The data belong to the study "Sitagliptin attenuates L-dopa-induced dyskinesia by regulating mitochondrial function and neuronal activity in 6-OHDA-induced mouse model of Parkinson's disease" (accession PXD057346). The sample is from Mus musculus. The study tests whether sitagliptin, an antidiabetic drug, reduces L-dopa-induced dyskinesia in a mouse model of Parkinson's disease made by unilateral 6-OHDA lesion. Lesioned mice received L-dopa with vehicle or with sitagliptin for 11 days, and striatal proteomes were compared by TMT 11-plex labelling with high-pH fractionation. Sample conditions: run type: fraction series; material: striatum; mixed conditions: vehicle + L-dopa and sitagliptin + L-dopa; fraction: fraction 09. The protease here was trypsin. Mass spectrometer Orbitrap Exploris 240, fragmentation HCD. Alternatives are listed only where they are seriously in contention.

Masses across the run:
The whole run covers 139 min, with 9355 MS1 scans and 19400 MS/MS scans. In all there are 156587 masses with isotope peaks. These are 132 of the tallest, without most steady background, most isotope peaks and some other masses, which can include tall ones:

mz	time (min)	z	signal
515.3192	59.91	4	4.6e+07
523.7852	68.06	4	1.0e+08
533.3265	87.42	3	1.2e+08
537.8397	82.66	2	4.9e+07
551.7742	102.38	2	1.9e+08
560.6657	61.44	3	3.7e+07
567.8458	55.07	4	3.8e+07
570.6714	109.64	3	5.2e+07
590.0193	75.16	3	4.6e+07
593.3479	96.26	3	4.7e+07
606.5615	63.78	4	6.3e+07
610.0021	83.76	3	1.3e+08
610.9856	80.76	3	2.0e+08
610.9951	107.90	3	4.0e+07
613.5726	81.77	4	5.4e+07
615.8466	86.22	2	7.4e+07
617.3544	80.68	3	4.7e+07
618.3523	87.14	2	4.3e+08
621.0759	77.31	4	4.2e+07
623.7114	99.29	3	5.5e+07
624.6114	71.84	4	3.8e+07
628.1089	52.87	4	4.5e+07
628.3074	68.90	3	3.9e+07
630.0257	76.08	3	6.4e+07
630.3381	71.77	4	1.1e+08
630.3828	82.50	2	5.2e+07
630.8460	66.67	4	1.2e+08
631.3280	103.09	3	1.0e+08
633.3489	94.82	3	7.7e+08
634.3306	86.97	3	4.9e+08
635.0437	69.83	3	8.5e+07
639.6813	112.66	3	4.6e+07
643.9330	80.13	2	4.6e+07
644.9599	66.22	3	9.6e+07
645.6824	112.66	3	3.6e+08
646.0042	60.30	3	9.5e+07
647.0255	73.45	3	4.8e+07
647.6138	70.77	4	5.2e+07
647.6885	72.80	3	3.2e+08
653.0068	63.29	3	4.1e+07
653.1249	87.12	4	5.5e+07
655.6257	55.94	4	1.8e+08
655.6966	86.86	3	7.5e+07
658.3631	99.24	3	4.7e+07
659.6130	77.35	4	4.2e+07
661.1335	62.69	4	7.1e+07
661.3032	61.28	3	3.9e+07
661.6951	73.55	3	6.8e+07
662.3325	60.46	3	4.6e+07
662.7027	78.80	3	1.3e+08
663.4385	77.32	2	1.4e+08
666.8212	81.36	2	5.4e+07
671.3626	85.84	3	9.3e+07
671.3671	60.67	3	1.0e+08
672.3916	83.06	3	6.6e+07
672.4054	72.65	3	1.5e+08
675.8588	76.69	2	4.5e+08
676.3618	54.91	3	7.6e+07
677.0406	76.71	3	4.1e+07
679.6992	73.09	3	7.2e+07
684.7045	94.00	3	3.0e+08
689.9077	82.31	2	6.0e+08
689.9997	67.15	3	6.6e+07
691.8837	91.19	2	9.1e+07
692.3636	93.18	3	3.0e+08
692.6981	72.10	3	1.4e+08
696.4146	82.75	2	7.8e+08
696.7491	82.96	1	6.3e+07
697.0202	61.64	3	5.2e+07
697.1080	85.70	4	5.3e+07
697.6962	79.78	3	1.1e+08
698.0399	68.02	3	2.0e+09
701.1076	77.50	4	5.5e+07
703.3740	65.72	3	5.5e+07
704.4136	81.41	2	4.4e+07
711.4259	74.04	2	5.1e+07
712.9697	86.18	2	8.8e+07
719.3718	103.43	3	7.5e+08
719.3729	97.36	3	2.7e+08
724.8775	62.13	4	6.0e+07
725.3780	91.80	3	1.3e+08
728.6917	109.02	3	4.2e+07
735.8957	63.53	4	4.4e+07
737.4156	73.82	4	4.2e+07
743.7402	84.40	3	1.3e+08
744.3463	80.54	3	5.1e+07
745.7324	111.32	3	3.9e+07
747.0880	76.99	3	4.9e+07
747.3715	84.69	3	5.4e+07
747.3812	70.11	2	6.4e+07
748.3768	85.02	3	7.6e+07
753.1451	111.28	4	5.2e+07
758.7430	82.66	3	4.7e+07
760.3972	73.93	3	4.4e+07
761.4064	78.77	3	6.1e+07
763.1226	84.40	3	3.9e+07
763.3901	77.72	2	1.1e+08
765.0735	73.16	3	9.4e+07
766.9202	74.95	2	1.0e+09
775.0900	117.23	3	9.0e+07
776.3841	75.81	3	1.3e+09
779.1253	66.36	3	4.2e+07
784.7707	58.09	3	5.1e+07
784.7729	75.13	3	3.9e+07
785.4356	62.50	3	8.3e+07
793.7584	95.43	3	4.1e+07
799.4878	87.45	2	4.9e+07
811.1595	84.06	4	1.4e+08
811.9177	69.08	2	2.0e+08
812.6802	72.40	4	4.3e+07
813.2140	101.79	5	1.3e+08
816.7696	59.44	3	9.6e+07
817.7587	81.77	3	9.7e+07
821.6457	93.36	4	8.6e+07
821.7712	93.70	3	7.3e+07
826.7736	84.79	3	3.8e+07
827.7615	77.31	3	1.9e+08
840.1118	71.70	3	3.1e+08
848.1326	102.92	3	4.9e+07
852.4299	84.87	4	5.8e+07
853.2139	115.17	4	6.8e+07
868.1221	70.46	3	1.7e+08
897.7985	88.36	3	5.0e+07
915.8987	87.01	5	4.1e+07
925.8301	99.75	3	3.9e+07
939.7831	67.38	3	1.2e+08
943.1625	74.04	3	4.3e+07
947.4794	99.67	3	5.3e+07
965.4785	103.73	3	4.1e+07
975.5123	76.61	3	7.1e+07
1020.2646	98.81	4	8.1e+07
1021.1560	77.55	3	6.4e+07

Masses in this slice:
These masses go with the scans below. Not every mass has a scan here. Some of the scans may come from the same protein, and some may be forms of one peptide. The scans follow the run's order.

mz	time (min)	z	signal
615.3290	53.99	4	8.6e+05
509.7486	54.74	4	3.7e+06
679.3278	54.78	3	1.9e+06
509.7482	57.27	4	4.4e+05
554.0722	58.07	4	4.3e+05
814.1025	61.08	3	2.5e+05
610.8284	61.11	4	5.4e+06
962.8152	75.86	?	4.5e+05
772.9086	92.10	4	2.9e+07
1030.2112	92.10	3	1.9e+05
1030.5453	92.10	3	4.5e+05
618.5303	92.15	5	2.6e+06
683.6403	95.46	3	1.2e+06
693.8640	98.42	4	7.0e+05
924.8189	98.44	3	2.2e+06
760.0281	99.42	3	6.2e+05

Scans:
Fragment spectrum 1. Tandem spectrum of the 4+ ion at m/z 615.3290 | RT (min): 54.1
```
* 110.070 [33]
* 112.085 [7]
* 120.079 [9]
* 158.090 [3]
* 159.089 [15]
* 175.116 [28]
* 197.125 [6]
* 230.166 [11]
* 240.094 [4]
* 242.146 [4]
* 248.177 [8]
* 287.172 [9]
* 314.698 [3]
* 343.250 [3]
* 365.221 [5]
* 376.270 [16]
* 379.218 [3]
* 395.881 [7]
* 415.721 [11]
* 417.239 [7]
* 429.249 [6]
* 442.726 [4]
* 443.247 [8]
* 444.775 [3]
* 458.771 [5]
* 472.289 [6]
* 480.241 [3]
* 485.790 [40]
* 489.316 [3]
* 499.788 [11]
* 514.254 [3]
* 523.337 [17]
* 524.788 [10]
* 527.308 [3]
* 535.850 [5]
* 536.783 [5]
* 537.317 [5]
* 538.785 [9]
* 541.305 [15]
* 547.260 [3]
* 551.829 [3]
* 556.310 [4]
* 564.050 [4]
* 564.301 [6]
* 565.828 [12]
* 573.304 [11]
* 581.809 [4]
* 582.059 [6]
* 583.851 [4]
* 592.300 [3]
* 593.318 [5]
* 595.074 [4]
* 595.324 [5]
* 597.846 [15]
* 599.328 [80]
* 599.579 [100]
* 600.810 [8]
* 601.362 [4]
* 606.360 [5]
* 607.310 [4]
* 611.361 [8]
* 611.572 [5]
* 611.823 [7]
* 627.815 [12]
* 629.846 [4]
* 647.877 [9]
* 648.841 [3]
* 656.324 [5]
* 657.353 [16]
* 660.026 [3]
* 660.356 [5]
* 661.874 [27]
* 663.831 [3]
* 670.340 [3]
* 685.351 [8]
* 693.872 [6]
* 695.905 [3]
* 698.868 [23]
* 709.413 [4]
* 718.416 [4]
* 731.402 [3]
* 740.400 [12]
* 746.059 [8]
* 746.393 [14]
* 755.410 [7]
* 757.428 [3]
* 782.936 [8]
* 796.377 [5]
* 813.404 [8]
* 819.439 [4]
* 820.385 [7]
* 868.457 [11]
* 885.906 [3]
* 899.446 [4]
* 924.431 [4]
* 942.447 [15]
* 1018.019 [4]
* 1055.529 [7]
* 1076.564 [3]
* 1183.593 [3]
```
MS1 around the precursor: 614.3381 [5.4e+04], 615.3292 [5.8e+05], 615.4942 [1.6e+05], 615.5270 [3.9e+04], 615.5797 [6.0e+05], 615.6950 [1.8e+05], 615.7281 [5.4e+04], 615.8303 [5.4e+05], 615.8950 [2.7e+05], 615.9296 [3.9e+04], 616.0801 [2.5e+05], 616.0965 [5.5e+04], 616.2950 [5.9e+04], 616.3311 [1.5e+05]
What each peak is: 175.12 y1 +R | 417.24 y3 +LE | 287.17 y4++ +R | 415.72 y6++ +QE | 480.24 y7++ +E | 536.78 y8++ +I | 600.81 y9++ +Q | 657.35 y10++ +L | 343.25 b1 +(tmt)-L | 472.29 b2 +E | 314.70 b3++ +R | 757.43 b4 +E | 379.22 b4++ | 443.25 b5++ +Q | 499.79 b6++ +I | 573.30 b7++ +M(ox) | 629.85 b8++ +L | 693.87 b9++ +Q | 158.09 y1-NH3 | 556.31 y4-NH3 | 685.35 y5-NH3 | 813.40 y6-NH3 | 942.45 y7-NH3 | 1055.53 y8-NH3 | 1183.59 y9-NH3 | 592.30 y9-NH3++ | 648.84 y10-NH3++ | 611.36 b3-NH3 | 740.40 b4-NH3 | 868.46 b5-NH3 | 564.30 b7-H2O++ | 599.33 parent-CH4SO++++ | 112.09 imm R-NH3 | 230.17 intact tag | 599.58 parent-CH4SO++++ M+1
Assignment: (tmt)-LEREQIM(ox)LQIEQERLER (prob. 99%)
Protein: MAP7 domain-containing protein 2 (Map7d2, A2AG50)

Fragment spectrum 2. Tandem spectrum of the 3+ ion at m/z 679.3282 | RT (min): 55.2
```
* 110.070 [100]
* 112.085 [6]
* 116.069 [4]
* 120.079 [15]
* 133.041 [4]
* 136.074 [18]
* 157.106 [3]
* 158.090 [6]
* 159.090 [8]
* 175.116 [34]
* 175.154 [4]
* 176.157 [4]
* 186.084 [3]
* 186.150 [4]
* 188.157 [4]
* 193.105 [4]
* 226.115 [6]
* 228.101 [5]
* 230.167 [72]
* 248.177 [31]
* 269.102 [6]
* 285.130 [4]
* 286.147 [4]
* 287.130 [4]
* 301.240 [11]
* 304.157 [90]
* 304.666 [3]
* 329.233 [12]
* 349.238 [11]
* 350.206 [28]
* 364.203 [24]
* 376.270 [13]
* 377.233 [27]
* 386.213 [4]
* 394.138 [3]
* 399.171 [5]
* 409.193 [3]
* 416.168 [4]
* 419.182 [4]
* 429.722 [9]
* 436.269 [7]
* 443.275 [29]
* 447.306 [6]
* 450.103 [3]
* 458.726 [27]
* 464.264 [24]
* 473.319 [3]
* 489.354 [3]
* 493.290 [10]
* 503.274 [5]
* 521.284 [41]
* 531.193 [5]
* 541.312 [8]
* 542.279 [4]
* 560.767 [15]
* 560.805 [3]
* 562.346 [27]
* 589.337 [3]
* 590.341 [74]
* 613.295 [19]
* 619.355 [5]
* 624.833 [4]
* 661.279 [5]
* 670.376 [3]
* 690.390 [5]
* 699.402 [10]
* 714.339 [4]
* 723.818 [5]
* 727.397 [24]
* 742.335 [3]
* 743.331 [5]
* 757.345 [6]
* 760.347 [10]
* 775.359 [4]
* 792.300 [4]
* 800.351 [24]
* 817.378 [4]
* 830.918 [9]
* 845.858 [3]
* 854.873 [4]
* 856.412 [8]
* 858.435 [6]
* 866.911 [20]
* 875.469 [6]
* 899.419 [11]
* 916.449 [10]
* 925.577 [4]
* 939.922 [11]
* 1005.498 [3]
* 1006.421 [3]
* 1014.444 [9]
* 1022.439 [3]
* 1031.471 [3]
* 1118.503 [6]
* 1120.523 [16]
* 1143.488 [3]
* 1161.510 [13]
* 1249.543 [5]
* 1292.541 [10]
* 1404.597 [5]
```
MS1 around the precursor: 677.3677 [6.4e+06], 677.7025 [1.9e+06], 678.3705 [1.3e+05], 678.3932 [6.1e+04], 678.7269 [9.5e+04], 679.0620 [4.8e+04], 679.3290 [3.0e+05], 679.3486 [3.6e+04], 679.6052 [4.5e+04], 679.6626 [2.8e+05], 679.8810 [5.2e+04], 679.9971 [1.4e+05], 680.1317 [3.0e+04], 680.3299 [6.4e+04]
What each peak is: 175.12 y1 +R | 304.16 y2 +E | 419.18 y3 +D | 817.38 y7 | 409.19 y7++ | 916.45 y8 +V | 458.73 y8++ | 1031.47 y9 +D | 723.82 y12++ +HMF | 329.23 b1 +(tmt)-V | 443.28 b2 +N | 590.34 b3 +F | 727.40 b4 +H | 364.20 b4++ | 858.44 b5 +M | 429.72 b5++ | 1005.50 b6 +F | 1120.52 b7 +D | 560.77 b7++ | 866.91 b13++ | 157.11 y1-H2O | 158.09 y1-NH3 | 286.15 y2-H2O | 287.13 y2-NH3 | 743.33 y6-NH3 | 800.35 y7-NH3 | 899.42 y8-NH3 | 1014.44 y9-NH3 | 1161.51 y10-NH3 | 1292.54 y11-NH3 | 845.86 y14-NH3++ | 301.24 a1 | 562.35 a3 | 699.40 a4 | 186.08 GQ internal | 269.10 HM internal | 285.13 FH internal | 394.14 MFD internal | 399.17 NFH internal | 416.17 FHM internal | 531.19 HMFD internal | 110.07 imm H | 112.09 imm R-NH3 | 120.08 imm F | 230.17 intact tag
Assignment: (tmt)-VNFHMFDVGGQRDER (prob. 99%)
Protein: Guanine nucleotide-binding protein G(olf) subunit alpha (Gnal, Q8CGK7) (or a close relative)

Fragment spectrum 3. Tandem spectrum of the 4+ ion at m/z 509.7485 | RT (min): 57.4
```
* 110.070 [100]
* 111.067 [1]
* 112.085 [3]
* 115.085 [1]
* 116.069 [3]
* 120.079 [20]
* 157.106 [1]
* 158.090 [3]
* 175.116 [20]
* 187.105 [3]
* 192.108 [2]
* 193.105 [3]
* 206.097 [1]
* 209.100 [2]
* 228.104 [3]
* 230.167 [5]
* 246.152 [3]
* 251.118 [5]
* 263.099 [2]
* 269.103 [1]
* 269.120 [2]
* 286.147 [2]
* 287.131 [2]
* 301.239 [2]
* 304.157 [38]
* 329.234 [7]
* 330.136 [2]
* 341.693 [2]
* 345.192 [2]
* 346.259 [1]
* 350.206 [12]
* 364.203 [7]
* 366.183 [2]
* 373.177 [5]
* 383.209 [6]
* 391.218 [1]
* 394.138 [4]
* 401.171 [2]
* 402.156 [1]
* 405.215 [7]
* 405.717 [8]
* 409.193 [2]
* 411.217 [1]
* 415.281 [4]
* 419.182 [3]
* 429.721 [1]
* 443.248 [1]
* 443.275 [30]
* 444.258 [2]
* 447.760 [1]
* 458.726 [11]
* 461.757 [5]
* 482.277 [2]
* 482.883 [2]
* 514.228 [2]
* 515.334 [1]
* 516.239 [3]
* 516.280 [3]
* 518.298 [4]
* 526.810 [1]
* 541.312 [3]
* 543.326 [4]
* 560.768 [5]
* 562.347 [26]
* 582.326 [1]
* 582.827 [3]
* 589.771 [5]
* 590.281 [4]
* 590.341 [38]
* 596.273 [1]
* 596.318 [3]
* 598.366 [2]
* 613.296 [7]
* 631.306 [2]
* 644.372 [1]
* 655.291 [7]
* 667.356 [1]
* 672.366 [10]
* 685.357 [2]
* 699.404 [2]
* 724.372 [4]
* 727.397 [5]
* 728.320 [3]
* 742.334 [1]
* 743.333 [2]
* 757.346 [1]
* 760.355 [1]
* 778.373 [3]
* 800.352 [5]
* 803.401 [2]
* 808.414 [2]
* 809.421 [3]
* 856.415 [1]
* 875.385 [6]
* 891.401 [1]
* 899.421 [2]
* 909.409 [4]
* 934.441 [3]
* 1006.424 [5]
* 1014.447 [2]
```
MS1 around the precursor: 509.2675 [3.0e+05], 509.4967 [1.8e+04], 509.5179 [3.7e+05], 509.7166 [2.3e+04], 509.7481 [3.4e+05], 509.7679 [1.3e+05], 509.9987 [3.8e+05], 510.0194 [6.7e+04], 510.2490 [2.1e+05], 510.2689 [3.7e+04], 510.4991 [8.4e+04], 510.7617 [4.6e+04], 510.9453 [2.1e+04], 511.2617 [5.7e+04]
Same neutral mass as scan 2, at another charge, but 2 min later. Recurring here: scan 2's b4++, b5++, b7++, y1, y2, y3, y7++ and y8++.
What each peak is: 175.12 y1 +R | 304.16 y2 +E | 419.18 y3 +D | 760.36 y6 +GQR | 409.19 y7++ +G | 458.73 y8++ +V | 516.24 y9++ +D | 589.77 y10++ +F | 655.29 y11++ +M | 482.88 y12+++ +H | 329.23 b1 +(tmt)-V | 443.28 b2 +N | 590.34 b3 +F | 727.40 b4 +H | 364.20 b4++ | 429.72 b5++ +M | 560.77 b7++ +FD | 157.11 y1-H2O | 158.09 y1-NH3 | 286.15 y2-H2O | 287.13 y2-NH3 | 401.17 y3-H2O | 402.16 y3-NH3 | 743.33 y6-NH3 | 800.35 y7-NH3 | 899.42 y8-NH3 | 1014.45 y9-NH3 | 301.24 a1 | 415.28 a2 | 562.35 a3 | 699.40 a4 | 263.10 FD internal | 269.10 HM internal | 394.14 MFD internal | 110.07 imm H | 112.09 imm R-NH3 | 120.08 imm F | 230.17 intact tag
Assignment: (tmt)-VNFHMFDVGGQRDER (prob. 99%)
Protein: Guanine nucleotide-binding protein G(olf) subunit alpha (Gnal, Q8CGK7) (or a close relative)
Probably co-isolated: (tmt)-DVVEHLLQM(ox)GANVHAR (4+, m/z 509.27): 246.15 y2 | 383.21 y3 | 444.26 b2 | 482.28 y4 | 543.33 b3 | 596.32 y5 | 667.36 y6 | 672.37 b4 | 724.37 y7 | 809.42 b5

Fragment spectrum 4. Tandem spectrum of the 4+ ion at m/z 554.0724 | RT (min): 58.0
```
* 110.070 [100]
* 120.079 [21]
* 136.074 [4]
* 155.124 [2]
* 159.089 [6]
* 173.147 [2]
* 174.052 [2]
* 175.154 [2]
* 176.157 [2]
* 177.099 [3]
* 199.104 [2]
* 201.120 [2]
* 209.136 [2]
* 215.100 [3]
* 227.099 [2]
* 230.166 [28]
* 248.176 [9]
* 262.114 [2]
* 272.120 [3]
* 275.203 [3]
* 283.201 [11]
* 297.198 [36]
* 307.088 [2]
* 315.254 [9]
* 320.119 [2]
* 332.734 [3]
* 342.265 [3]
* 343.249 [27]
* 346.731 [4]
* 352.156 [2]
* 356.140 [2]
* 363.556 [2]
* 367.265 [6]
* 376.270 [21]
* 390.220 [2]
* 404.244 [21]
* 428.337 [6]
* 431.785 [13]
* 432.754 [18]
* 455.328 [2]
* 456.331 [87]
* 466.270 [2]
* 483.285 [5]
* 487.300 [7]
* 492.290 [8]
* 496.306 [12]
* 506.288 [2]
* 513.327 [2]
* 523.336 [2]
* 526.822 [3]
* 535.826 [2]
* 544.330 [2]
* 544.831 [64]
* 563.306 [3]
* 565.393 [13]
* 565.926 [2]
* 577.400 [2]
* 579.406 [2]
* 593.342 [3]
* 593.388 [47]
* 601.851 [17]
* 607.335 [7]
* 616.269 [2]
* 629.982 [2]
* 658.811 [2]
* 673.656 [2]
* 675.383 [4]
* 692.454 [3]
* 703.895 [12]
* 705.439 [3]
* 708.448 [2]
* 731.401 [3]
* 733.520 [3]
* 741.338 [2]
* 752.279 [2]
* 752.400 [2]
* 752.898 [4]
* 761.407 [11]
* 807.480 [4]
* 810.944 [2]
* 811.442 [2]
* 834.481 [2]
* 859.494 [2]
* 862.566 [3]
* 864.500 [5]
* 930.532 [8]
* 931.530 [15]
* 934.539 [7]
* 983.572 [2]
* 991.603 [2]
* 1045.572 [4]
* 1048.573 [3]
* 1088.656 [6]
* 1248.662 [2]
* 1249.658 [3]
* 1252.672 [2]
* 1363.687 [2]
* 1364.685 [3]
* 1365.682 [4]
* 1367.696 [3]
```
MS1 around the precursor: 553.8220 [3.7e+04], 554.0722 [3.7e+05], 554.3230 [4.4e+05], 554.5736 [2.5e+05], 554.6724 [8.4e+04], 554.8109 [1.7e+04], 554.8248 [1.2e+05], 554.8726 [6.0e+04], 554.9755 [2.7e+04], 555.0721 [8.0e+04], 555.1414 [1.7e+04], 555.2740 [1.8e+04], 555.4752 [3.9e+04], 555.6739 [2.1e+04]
What each peak is: 376.27 y1 +K(tmt) | 733.52 y2 +K(tmt) | 367.27 y2++ | 862.57 y3 +E | 431.79 y3++ | 991.60 y4 +E | 496.31 y4++ | 1088.66 y5 +P | 544.83 y5++ | 363.56 y5+++ | 601.85 y6++ +N | 675.38 y7++ +F | 703.90 y8++ +G | 761.41 y9++ +N(deam) | 810.94 y10++ +V | 343.25 b1 +(tmt)-I | 456.33 b2 +L | 593.39 b3 +H | 297.20 b3++ | 692.45 b4 +V | 346.73 b4++ | 807.48 b5 +N(deam) | 404.24 b5++ | 864.50 b6 +G | 432.75 b6++ | 506.29 b7++ +F | 563.31 b8++ +N | 487.30 y4-H2O++ | 535.83 y5-H2O++ | 593.34 y6-NH3++ | 752.40 y9-H2O++ | 752.90 y9-NH3++ | 315.25 a1 | 428.34 a2 | 565.39 a3 | 199.10 PE-CO internal | 215.10 VN(deam) internal | 227.10 PE internal | 262.11 FN internal | 272.12 VN(deam)G internal | 320.12 N(deam)GF internal | 352.16 HVN(deam) internal | 356.14 PEE internal | 110.07 imm H | 120.08 imm F | 230.17 intact tag | 811.44 y10++ M+1
Assignment: (tmt)-ILHVN(deam)GFNPEEK(tmt)K(tmt) (prob. 99%)
Protein: Guanine nucleotide-binding protein G(olf) subunit alpha (Gnal, Q8CGK7)

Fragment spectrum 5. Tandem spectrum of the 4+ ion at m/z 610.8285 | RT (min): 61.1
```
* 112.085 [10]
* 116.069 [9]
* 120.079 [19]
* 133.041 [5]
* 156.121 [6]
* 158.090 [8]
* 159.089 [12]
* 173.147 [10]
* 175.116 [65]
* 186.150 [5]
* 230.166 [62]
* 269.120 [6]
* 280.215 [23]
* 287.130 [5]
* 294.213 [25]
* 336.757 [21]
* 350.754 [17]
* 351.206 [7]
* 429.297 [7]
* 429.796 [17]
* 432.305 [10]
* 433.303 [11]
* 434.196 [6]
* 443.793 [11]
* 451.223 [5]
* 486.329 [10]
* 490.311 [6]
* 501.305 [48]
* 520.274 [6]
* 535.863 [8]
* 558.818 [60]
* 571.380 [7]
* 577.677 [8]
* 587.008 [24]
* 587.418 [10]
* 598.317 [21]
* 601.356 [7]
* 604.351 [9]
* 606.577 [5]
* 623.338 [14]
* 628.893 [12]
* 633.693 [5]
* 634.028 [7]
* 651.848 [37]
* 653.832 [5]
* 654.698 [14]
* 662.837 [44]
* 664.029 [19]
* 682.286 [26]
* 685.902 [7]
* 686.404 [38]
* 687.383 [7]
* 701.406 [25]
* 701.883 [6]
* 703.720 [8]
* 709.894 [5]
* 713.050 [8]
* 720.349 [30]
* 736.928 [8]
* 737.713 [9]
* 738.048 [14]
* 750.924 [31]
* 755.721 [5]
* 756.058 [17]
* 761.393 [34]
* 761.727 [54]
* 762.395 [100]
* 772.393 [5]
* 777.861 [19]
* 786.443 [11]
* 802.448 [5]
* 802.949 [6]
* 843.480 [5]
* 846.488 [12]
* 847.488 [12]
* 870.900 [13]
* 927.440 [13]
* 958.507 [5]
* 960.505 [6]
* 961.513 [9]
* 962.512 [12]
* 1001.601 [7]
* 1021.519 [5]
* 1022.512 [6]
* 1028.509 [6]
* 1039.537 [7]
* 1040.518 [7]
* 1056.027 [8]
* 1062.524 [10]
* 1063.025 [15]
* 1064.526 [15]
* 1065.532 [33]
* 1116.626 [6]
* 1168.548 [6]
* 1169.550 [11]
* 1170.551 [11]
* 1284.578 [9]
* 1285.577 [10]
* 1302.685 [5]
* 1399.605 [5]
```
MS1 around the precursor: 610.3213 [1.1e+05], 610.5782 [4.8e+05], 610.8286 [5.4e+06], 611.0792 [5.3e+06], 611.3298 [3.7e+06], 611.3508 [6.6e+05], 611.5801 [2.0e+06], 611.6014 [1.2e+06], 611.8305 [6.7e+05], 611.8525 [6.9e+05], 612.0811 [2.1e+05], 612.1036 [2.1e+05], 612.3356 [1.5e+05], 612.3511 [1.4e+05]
What each peak is: 175.12 y1 +R | 451.22 y3 +FE | 682.29 y5 +AC(cam) | 1039.54 y6 +K(tmt) | 520.27 y6++ | 598.32 y8++ +GV | 662.84 y9++ +E | 720.35 y10++ +D | 777.86 y11++ +D | 870.90 y12++ +W | 927.44 y13++ +L | 587.42 b1 +(tmt)-K(tmt) | 294.21 b1++ | 350.75 b2++ +L | 443.79 b3++ +W | 1001.60 b4 +D | 501.31 b4++ | 1116.63 b5 +D | 558.82 b5++ | 623.34 b6++ +E | 1302.69 b7 +G | 651.85 b7++ | 587.01 b9+++ +VK(tmt) | 664.03 b11+++ +AC(cam) | 713.05 b12+++ +F | 756.06 b13+++ +E | 158.09 y1-NH3 | 287.13 y2-NH3 | 434.20 y3-NH3 | 1022.51 y6-NH3 | 653.83 y9-H2O++ | 606.58 parent-NH3++++ | 429.30 K(tmt)A internal | 112.09 imm R-NH3 | 120.08 imm F | 133.04 imm C(cam) | 159.09 imm W | 230.17 intact tag
Assignment: (tmt)-K(tmt)LWDDEGVK(tmt)AC(cam)FER (prob. 99%)
Protein: Guanine nucleotide-binding protein G(olf) subunit alpha (Gnal, Q8CGK7)

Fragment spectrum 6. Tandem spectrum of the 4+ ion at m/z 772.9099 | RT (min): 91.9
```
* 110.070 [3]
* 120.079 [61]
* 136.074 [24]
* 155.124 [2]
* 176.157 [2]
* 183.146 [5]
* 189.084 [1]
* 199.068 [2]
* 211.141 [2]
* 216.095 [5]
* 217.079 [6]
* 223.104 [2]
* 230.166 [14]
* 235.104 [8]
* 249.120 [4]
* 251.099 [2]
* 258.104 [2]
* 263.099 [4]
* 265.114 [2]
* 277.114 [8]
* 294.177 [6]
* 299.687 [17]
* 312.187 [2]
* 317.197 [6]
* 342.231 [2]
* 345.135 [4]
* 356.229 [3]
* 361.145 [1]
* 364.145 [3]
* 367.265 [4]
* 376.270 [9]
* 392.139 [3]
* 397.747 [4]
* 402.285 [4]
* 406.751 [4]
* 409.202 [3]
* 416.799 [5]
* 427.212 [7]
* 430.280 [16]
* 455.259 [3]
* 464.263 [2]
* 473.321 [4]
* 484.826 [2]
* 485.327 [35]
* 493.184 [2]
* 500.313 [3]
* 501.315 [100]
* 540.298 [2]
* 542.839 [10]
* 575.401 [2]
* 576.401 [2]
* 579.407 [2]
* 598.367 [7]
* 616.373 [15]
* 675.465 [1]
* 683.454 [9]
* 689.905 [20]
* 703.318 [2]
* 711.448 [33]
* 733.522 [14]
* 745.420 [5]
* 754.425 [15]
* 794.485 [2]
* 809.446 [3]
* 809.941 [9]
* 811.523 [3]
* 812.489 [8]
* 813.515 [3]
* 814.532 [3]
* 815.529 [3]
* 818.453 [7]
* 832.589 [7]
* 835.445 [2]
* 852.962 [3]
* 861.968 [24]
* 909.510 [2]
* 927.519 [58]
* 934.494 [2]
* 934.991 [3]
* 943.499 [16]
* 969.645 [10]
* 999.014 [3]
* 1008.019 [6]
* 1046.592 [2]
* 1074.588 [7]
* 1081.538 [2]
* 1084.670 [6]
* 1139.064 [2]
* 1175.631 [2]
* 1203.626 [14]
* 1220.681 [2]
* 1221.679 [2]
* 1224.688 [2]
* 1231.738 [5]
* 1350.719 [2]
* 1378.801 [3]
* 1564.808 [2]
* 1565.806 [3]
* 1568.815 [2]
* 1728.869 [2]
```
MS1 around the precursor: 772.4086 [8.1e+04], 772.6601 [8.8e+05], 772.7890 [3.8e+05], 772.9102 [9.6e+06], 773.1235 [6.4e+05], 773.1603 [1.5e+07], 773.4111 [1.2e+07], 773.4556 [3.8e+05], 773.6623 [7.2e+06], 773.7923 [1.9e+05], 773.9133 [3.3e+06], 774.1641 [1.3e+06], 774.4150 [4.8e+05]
What each peak is: 376.27 y1 +K(tmt) | 733.52 y2 +K(tmt) | 367.27 y2++ | 832.59 y3 +V | 416.80 y3++ | 969.65 y4 +H | 485.33 y4++ | 1084.67 y5 +D | 542.84 y5++ | 1231.74 y6 +F | 616.37 y6++ | 1378.80 y7 +F | 689.91 y7++ | 754.43 y8++ +E | 818.45 y9++ +Q | 861.97 y10++ +S | 943.50 y11++ +Y | 1008.02 y12++ +E | 1139.06 y14++ +DF | 317.20 b1 +(tmt)-S | 430.28 b2 +I | 501.32 b3 +A | 598.37 b4 +P | 711.45 b5 +I | 812.49 b6 +T | 927.52 b7 +D | 1074.59 b8 +F | 1203.63 b9 +E | 745.42 y8-H2O++ | 809.45 y9-H2O++ | 809.94 y9-NH3++ | 852.96 y10-H2O++ | 934.49 y11-H2O++ | 934.99 y11-NH3++ | 999.01 y12-H2O++ | 794.49 b6-H2O | 909.51 b7-H2O | 402.29 a2 | 473.32 a3 | 683.45 a5 | 1046.59 a8 | 1175.63 a9 | 183.15 PI-CO internal | 189.08 TD-CO internal | 199.07 TD-H2O internal | 211.14 PI internal | 216.10 SQ internal | 217.08 TD internal | 223.10 YS-CO internal | 235.10 DF-CO internal | 249.12 FE-CO internal | 251.10 YS internal | 258.10 QE internal | 263.10 DF internal | 277.11 FE internal | 294.18 PIT-H2O internal | 312.19 PIT internal | 345.14 SQE internal | 364.15 TDF internal | 392.14 DFE internal | 427.21 PITD internal | 493.18 TDFE internal | 703.32 PITDFE internal | 110.07 imm H | 120.08 imm F | 136.07 imm Y | 230.17 intact tag
Assignment: (tmt)-SIAPITDFEYSQEFFDHVK(tmt)K(tmt) (prob. 99%)
Protein: Guanine nucleotide-binding protein G(olf) subunit alpha (Gnal, Q8CGK7)

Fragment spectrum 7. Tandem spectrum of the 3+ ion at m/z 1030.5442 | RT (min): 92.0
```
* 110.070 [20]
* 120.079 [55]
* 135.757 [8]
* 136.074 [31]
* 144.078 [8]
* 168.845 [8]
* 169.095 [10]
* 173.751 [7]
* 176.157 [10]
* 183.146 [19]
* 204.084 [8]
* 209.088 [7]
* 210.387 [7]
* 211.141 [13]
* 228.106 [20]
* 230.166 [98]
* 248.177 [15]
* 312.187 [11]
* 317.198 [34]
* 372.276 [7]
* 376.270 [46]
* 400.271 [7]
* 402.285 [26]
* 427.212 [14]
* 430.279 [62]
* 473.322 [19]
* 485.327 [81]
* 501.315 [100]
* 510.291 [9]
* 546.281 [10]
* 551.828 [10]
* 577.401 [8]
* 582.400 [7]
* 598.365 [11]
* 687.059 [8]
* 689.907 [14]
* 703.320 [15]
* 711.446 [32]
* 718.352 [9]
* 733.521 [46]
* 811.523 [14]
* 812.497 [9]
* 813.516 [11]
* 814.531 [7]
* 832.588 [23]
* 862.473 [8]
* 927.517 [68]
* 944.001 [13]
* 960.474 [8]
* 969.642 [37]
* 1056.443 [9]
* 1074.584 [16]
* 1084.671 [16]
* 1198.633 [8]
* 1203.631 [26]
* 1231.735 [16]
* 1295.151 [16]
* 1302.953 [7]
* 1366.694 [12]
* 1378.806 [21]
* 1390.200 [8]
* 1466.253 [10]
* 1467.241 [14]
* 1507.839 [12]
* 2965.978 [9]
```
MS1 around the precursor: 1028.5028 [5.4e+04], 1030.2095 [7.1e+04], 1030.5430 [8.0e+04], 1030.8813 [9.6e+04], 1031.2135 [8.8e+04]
What each peak is: 376.27 y1 +K(tmt) | 733.52 y2 +K(tmt) | 832.59 y3 +V | 969.64 y4 +H | 485.33 y4++ | 1084.67 y5 +D | 1231.74 y6 +F | 1378.81 y7 +F | 689.91 y7++ | 1507.84 y8 +E | 317.20 b1 +(tmt)-S | 430.28 b2 +I | 501.32 b3 +A | 598.37 b4 +P | 711.45 b5 +I | 812.50 b6 +T | 927.52 b7 +D | 1074.58 b8 +F | 1203.63 b9 +E | 1366.69 b10 +Y | 402.29 a2 | 473.32 a3 | 169.10 AP internal | 183.15 PI-CO internal | 211.14 PI internal | 312.19 PIT internal | 427.21 PITD internal | 703.32 PITDFE internal | 110.07 imm H | 120.08 imm F | 136.07 imm Y | 230.17 intact tag
Assignment: (tmt)-SIAPITDFEYSQEFFDHVK(tmt)K(tmt) isolated at M+1 (prob. 55%); (tmt)-SIAPITDFEYSQ(deam)EFFDHVK(tmt)K(tmt) (prob. 35%)
A deamidated peptide is hard to tell from a heavier isotope of the unmodified one.
Protein: Guanine nucleotide-binding protein G(olf) subunit alpha (Gnal, Q8CGK7)

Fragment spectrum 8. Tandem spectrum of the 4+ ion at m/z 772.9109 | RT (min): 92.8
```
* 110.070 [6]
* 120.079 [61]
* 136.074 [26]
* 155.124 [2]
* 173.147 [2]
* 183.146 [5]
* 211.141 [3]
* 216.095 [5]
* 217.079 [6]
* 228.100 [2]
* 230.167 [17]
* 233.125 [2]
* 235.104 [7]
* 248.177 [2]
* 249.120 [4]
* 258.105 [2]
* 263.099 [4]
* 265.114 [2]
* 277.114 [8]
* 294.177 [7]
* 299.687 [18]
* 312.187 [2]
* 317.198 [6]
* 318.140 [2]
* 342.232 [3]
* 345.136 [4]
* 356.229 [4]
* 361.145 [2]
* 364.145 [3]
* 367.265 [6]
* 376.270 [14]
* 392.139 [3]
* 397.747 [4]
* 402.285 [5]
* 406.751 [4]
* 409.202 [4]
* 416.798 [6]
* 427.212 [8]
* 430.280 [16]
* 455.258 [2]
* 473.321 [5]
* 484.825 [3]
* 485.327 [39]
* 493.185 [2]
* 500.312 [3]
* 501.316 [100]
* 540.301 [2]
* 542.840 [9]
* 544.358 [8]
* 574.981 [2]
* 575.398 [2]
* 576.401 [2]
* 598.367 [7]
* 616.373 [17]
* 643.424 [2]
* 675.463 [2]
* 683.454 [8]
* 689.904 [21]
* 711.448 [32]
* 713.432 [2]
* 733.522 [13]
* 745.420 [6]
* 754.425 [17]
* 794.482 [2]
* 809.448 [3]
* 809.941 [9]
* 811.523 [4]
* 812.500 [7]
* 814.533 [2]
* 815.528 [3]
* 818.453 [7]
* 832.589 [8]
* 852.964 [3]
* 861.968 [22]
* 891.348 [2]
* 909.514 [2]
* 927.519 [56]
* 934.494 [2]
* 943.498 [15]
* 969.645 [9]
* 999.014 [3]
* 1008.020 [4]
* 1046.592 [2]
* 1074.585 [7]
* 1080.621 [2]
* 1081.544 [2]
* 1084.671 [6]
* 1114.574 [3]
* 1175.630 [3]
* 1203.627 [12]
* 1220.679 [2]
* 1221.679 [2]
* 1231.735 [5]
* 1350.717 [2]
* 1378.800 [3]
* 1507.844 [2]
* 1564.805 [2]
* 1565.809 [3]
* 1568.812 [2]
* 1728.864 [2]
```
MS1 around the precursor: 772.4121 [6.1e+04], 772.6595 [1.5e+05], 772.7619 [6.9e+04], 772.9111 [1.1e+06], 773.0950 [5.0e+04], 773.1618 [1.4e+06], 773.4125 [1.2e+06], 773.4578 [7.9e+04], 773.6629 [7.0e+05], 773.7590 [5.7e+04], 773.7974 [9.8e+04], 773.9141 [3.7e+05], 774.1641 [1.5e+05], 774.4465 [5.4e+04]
The same precursor as scan 6. Shared peaks include that scan's y6++, y7, y7++, y8++, y9++, y10++, y11++ and y12++.
What each peak is: 376.27 y1 +K(tmt) | 733.52 y2 +K(tmt) | 367.27 y2++ | 832.59 y3 +V | 416.80 y3++ | 969.65 y4 +H | 485.33 y4++ | 1084.67 y5 +D | 542.84 y5++ | 1231.74 y6 +F | 616.37 y6++ | 1378.80 y7 +F | 689.90 y7++ | 1507.84 y8 +E | 754.43 y8++ | 818.45 y9++ +Q | 861.97 y10++ +S | 574.98 y10+++ | 943.50 y11++ +Y | 1008.02 y12++ +E | 1081.54 y13++ +F | 317.20 b1 +(tmt)-S | 430.28 b2 +I | 501.32 b3 +A | 598.37 b4 +P | 711.45 b5 +I | 812.50 b6 +T | 927.52 b7 +D | 1074.59 b8 +F | 1203.63 b9 +E | 745.42 y8-H2O++ | 809.45 y9-H2O++ | 809.94 y9-NH3++ | 852.96 y10-H2O++ | 934.49 y11-H2O++ | 999.01 y12-H2O++ | 794.48 b6-H2O | 909.51 b7-H2O | 402.29 a2 | 473.32 a3 | 683.45 a5 | 1046.59 a8 | 1175.63 a9 | 183.15 PI-CO internal | 211.14 PI internal | 216.10 SQ internal | 217.08 TD internal | 235.10 DF-CO internal | 249.12 FE-CO internal | 258.11 QE internal | 263.10 DF internal | 277.11 FE internal | 294.18 PIT-H2O internal | 312.19 PIT internal | 345.14 SQE internal | 364.15 TDF internal | 392.14 DFE internal | 427.21 PITD internal | 493.19 TDFE internal | 110.07 imm H | 120.08 imm F | 136.07 imm Y | 230.17 intact tag
Assignment: (tmt)-SIAPITDFEYSQEFFDHVK(tmt)K(tmt) (prob. 99%)
Protein: Guanine nucleotide-binding protein G(olf) subunit alpha (Gnal, Q8CGK7)

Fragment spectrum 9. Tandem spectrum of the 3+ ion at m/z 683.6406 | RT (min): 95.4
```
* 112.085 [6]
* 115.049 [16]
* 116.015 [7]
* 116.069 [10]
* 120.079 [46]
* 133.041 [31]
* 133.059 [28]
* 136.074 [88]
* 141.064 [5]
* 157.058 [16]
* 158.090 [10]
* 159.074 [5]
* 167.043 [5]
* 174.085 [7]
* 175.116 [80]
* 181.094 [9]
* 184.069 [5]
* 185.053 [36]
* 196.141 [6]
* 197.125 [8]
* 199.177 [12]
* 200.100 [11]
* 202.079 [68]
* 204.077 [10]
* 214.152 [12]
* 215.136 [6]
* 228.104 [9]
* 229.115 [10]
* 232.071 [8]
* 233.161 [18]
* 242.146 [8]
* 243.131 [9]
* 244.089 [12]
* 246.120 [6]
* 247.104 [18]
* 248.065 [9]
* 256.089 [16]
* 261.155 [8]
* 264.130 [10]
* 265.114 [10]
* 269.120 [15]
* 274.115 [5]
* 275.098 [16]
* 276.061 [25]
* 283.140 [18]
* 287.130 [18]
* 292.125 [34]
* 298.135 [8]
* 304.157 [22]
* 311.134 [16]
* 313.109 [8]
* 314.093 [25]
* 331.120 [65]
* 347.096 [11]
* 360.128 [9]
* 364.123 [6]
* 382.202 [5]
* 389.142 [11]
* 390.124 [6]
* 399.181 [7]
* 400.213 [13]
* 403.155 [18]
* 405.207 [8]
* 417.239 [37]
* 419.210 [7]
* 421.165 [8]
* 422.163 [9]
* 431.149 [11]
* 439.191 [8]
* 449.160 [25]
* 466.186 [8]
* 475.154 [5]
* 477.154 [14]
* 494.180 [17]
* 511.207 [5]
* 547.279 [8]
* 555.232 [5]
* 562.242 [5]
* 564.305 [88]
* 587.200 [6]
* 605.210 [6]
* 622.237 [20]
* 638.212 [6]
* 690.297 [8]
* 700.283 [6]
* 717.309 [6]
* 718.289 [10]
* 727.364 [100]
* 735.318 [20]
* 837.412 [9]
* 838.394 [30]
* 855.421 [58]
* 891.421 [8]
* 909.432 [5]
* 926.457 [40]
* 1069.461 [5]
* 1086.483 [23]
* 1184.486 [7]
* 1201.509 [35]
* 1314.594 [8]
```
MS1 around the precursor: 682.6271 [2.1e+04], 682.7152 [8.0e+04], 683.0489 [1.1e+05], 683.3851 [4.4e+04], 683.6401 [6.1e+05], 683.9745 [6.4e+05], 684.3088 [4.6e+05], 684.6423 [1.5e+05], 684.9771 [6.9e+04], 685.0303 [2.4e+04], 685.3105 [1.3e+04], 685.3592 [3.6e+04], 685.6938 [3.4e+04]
What each peak is: 175.12 y1 +R | 304.16 y2 +E | 417.24 y3 +L | 564.31 y4 +F | 727.36 y5 +Y | 855.42 y6 +Q | 926.46 y7 +A | 1086.48 y8 +C(cam) | 1201.51 y9 +D | 1314.59 y10 +I | 202.08 b2 +SN | 331.12 b3 +E | 494.18 b4 +Y | 622.24 b5 +Q | 735.32 b6 +L | 158.09 y1-NH3 | 287.13 y2-NH3 | 400.21 y3-NH3 | 547.28 y4-NH3 | 837.41 y6-H2O | 838.39 y6-NH3 | 419.21 y6-H2O++ | 909.43 y7-NH3 | 1069.46 y8-NH3 | 1184.49 y9-NH3 | 184.07 b2-H2O | 185.05 b2-NH3 | 313.11 b3-H2O | 314.09 b3-NH3 | 477.15 b4-NH3 | 605.21 b5-NH3 | 717.31 b6-H2O | 718.29 b6-NH3 | 174.09 a2 | 466.19 a4 | 200.10 AQ internal | 204.08 C(cam)A-CO internal | 214.15 QL-CO internal | 215.14 LE-CO internal | 229.12 ID internal | 232.07 C(cam)A internal | 233.16 FL-CO internal | 242.15 QL internal | 243.13 LE internal | 244.09 NE internal | 248.07 DC(cam)-CO internal | 261.16 FL internal | 264.13 YQ-CO internal | 276.06 DC(cam) internal | 283.14 YF-CO internal | 292.13 YQ internal | 311.13 YF internal | 347.10 DC(cam)A internal | 360.13 C(cam)AQ internal | 389.14 IDC(cam) internal | 403.16 EYQ-H2O internal | 405.21 YQL internal | 421.17 EYQ internal | 439.19 QYF internal | 475.15 DC(cam)AQ internal | 112.09 imm R-NH3 | 120.08 imm F | 133.04 imm C(cam) | 136.07 imm Y
Assignment: SNEYQLIDC(cam)AQYFLER (prob. 99%)
Protein: Guanine nucleotide-binding protein G(olf) subunit alpha (Gnal, Q8CGK7)

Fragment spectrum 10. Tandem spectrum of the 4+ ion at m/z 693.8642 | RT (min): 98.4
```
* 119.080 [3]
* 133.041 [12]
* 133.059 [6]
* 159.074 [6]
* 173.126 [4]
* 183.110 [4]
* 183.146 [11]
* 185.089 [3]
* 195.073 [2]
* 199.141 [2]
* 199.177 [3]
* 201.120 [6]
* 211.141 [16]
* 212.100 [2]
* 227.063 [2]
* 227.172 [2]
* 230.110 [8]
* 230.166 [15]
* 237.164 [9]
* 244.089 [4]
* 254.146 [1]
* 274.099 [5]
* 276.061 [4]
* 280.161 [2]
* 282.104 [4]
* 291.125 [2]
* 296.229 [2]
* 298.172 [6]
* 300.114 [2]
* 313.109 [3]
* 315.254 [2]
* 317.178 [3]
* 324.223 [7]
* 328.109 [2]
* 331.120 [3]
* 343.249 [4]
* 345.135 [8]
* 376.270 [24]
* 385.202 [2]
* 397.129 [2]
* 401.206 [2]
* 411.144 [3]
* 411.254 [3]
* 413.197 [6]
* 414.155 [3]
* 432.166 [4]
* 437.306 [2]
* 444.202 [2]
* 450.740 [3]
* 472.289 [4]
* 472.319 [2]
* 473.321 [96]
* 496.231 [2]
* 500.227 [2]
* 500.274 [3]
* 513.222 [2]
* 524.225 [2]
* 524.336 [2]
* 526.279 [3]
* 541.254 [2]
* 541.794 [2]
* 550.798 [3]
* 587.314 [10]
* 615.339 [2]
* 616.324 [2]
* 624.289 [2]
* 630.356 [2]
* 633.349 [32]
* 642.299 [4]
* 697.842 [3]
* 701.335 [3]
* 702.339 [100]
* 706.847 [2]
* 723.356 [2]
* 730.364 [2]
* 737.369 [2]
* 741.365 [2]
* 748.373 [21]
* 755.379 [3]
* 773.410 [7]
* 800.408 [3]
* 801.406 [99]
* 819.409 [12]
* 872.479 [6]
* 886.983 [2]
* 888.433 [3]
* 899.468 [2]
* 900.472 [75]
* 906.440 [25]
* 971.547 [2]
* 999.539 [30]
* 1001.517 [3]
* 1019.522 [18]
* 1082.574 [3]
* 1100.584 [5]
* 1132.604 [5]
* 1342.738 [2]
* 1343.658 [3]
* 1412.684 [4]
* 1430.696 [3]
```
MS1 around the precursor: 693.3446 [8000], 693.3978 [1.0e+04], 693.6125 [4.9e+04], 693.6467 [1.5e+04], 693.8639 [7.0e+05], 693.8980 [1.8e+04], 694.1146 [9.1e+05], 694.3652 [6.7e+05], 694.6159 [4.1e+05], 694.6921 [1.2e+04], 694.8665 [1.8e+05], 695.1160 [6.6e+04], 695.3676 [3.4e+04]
What each peak is: 376.27 y1 +K(tmt) | 473.32 y2 +P | 237.16 y2++ | 633.35 y3 +C(cam) | 317.18 y3++ | 748.37 y4 +D | 819.41 y5 +A | 906.44 y6 +S | 1019.52 y7 +L | 1132.60 y8 +I | 1342.74 y10 +PL | 343.25 b1 +(tmt)-I | 472.29 b2 +E | 587.31 b3 +D | 702.34 b4 +D | 801.41 b5 +V | 900.47 b6 +V | 999.54 b7 +V | 1100.58 b8 +T | 1343.66 b10 +QD | 1430.70 b11 +S | 615.34 y3-H2O | 616.32 y3-NH3 | 730.36 y4-H2O | 401.21 y5-H2O++ | 888.43 y6-H2O | 1001.52 y7-H2O | 1082.57 b8-H2O | 1412.68 b11-H2O | 315.25 a1 | 773.41 a5 | 872.48 a6 | 971.55 a7 | 159.07 SA internal | 173.13 VT-CO internal | 183.11 VT-H2O internal | 183.15 PL-CO internal | 185.09 SP internal | 199.14 VV internal | 199.18 LI-CO internal | 201.12 VT internal | 211.14 PL internal | 212.10 TQ-H2O internal | 227.17 LI internal | 230.11 TQ internal | 244.09 QD internal | 274.10 SAD internal | 276.06 DC(cam) internal | 280.16 SPL-H2O internal | 282.10 DSP-H2O internal | 298.17 SPL internal | 300.11 DSP internal | 313.11 QDS-H2O internal | 324.22 PLI internal | 331.12 QDS internal | 345.14 TQD internal | 411.25 SPLI internal | 413.20 DSPL internal | 432.17 TQDS internal | 437.31 PLIL internal | 444.20 VTQD internal | 524.34 PLILS internal | 133.04 imm C(cam) | 230.17 intact tag
Assignment: (tmt)-IEDDVVVTQDSPLILSADC(cam)PK(tmt) (prob. 99%)
Protein: Xaa-Pro aminopeptidase 3 (Xpnpep3, B7ZMP1)

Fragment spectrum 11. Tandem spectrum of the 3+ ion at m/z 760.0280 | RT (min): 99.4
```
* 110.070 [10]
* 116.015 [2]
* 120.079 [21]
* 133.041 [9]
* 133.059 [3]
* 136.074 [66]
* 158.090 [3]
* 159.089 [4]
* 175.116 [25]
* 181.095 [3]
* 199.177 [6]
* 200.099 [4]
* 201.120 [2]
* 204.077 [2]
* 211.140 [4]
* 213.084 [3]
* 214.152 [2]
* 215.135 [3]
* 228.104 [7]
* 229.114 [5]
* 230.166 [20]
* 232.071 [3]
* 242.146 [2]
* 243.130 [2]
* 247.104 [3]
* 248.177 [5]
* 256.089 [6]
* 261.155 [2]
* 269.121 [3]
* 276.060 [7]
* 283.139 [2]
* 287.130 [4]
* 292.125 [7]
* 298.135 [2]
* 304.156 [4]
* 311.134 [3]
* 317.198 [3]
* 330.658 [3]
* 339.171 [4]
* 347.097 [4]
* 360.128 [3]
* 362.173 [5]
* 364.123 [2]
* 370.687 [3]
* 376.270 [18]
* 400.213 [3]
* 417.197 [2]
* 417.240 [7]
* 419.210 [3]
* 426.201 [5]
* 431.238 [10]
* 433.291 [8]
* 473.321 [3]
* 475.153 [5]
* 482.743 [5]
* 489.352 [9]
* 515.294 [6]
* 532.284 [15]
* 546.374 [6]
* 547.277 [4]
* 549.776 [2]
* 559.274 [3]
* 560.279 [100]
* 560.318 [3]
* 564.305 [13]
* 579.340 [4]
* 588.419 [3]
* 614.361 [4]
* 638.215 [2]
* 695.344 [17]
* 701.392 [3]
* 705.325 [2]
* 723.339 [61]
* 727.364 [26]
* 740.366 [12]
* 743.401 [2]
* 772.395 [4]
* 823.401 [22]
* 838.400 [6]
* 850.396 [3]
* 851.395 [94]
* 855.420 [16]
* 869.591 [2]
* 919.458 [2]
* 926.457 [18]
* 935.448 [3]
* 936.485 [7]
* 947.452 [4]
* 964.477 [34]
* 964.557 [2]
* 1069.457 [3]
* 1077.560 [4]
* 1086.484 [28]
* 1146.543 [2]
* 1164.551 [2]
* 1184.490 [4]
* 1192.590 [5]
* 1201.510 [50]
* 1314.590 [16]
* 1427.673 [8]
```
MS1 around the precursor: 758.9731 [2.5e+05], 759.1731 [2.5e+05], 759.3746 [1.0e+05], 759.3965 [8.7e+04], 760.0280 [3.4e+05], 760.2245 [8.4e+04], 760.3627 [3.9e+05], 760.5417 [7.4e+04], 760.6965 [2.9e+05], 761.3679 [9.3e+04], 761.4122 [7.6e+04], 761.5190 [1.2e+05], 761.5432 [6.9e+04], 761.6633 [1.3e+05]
Compared with scan 9, this peptide measures about 229.16 Da heavier. Shared peaks include scan 9's y3, y4, y5, y6, y7, y8, y9 and y10. Moved by the same mass: scan 9's b2 to 431.24, b3 to 560.28, b4 to 723.34, b5 to 851.40, b6 to 964.48.
What each peak is: 175.12 y1 +R | 304.16 y2 +E | 417.24 y3 +L | 564.31 y4 +F | 727.36 y5 +Y | 855.42 y6 +Q | 926.46 y7 +A | 1086.48 y8 +C(cam) | 1201.51 y9 +D | 1314.59 y10 +I | 1427.67 y11 +L | 317.20 b1 +(tmt)-S | 431.24 b2 +N | 560.28 b3 +E | 723.34 b4 +Y | 851.40 b5 +Q | 964.48 b6 +L | 1077.56 b7 +I | 1192.59 b8 +D | 158.09 y1-NH3 | 287.13 y2-NH3 | 400.21 y3-NH3 | 547.28 y4-NH3 | 838.40 y6-NH3 | 419.21 y6-H2O++ | 1069.46 y8-NH3 | 1184.49 y9-NH3 | 705.33 b4-H2O | 947.45 b6-NH3 | 532.28 a3 | 695.34 a4 | 823.40 a5 | 936.49 a6 | 200.10 AQ internal | 201.12 ID-CO internal | 204.08 C(cam)A-CO internal | 214.15 QL-CO internal | 215.14 LE-CO internal | 229.11 ID internal | 232.07 C(cam)A internal | 242.15 QL internal | 243.13 LE internal | 261.16 FL internal | 276.06 DC(cam) internal | 283.14 YF-CO internal | 292.13 YQ internal | 311.13 YF internal | 347.10 DC(cam)A internal | 360.13 C(cam)AQ internal | 475.15 DC(cam)AQ internal | 120.08 imm F | 133.04 imm C(cam) | 136.07 imm Y | 230.17 intact tag
Assignment: (tmt)-SNEYQLIDC(cam)AQYFLER (prob. 99%)
Protein: Guanine nucleotide-binding protein G(olf) subunit alpha (Gnal, Q8CGK7)

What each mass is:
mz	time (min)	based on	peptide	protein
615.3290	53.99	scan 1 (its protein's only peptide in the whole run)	(tmt)-LEREQIM(ox)LQIEQERLER	Map7d2 (rests on one peptide)
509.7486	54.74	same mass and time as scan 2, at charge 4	(tmt)-VNFHMFDVGGQRDER	Gnal (or a close relative)
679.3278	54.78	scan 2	(tmt)-VNFHMFDVGGQRDER	Gnal (or a close relative)
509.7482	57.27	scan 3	(tmt)-VNFHMFDVGGQRDER	Gnal (or a close relative)
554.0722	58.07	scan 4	(tmt)-ILHVN(deam)GFNPEEK(tmt)K(tmt)	Gnal
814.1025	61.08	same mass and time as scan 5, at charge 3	(tmt)-K(tmt)LWDDEGVK(tmt)AC(cam)FER	Gnal
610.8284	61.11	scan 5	(tmt)-K(tmt)LWDDEGVK(tmt)AC(cam)FER	Gnal
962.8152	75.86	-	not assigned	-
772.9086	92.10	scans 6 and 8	(tmt)-SIAPITDFEYSQEFFDHVK(tmt)K(tmt)	Gnal
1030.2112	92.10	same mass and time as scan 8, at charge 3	(tmt)-SIAPITDFEYSQEFFDHVK(tmt)K(tmt)	Gnal
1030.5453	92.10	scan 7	(tmt)-SIAPITDFEYSQEFFDHVK(tmt)K(tmt) isolated at M+1 (uncertain)	Gnal
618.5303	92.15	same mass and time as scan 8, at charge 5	(tmt)-SIAPITDFEYSQEFFDHVK(tmt)K(tmt)	Gnal
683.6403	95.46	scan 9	SNEYQLIDC(cam)AQYFLER	Gnal
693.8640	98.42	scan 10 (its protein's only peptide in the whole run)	(tmt)-IEDDVVVTQDSPLILSADC(cam)PK(tmt)	Xpnpep3 (rests on one peptide)
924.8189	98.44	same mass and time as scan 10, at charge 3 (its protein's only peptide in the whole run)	(tmt)-IEDDVVVTQDSPLILSADC(cam)PK(tmt)	Xpnpep3 (rests on one peptide)
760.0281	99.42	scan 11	(tmt)-SNEYQLIDC(cam)AQYFLER	Gnal

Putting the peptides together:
- Scans 2, 3, 4, 5, 6, 7, 8, 9 and 11: 5 peptides of Guanine nucleotide-binding protein G(olf) subunit alpha (Gnal, Q8CGK7). These scans cover residues 64-76, 120-168 and 204-218 of its 381 residues. 1 of the peptides could also come from a close relative.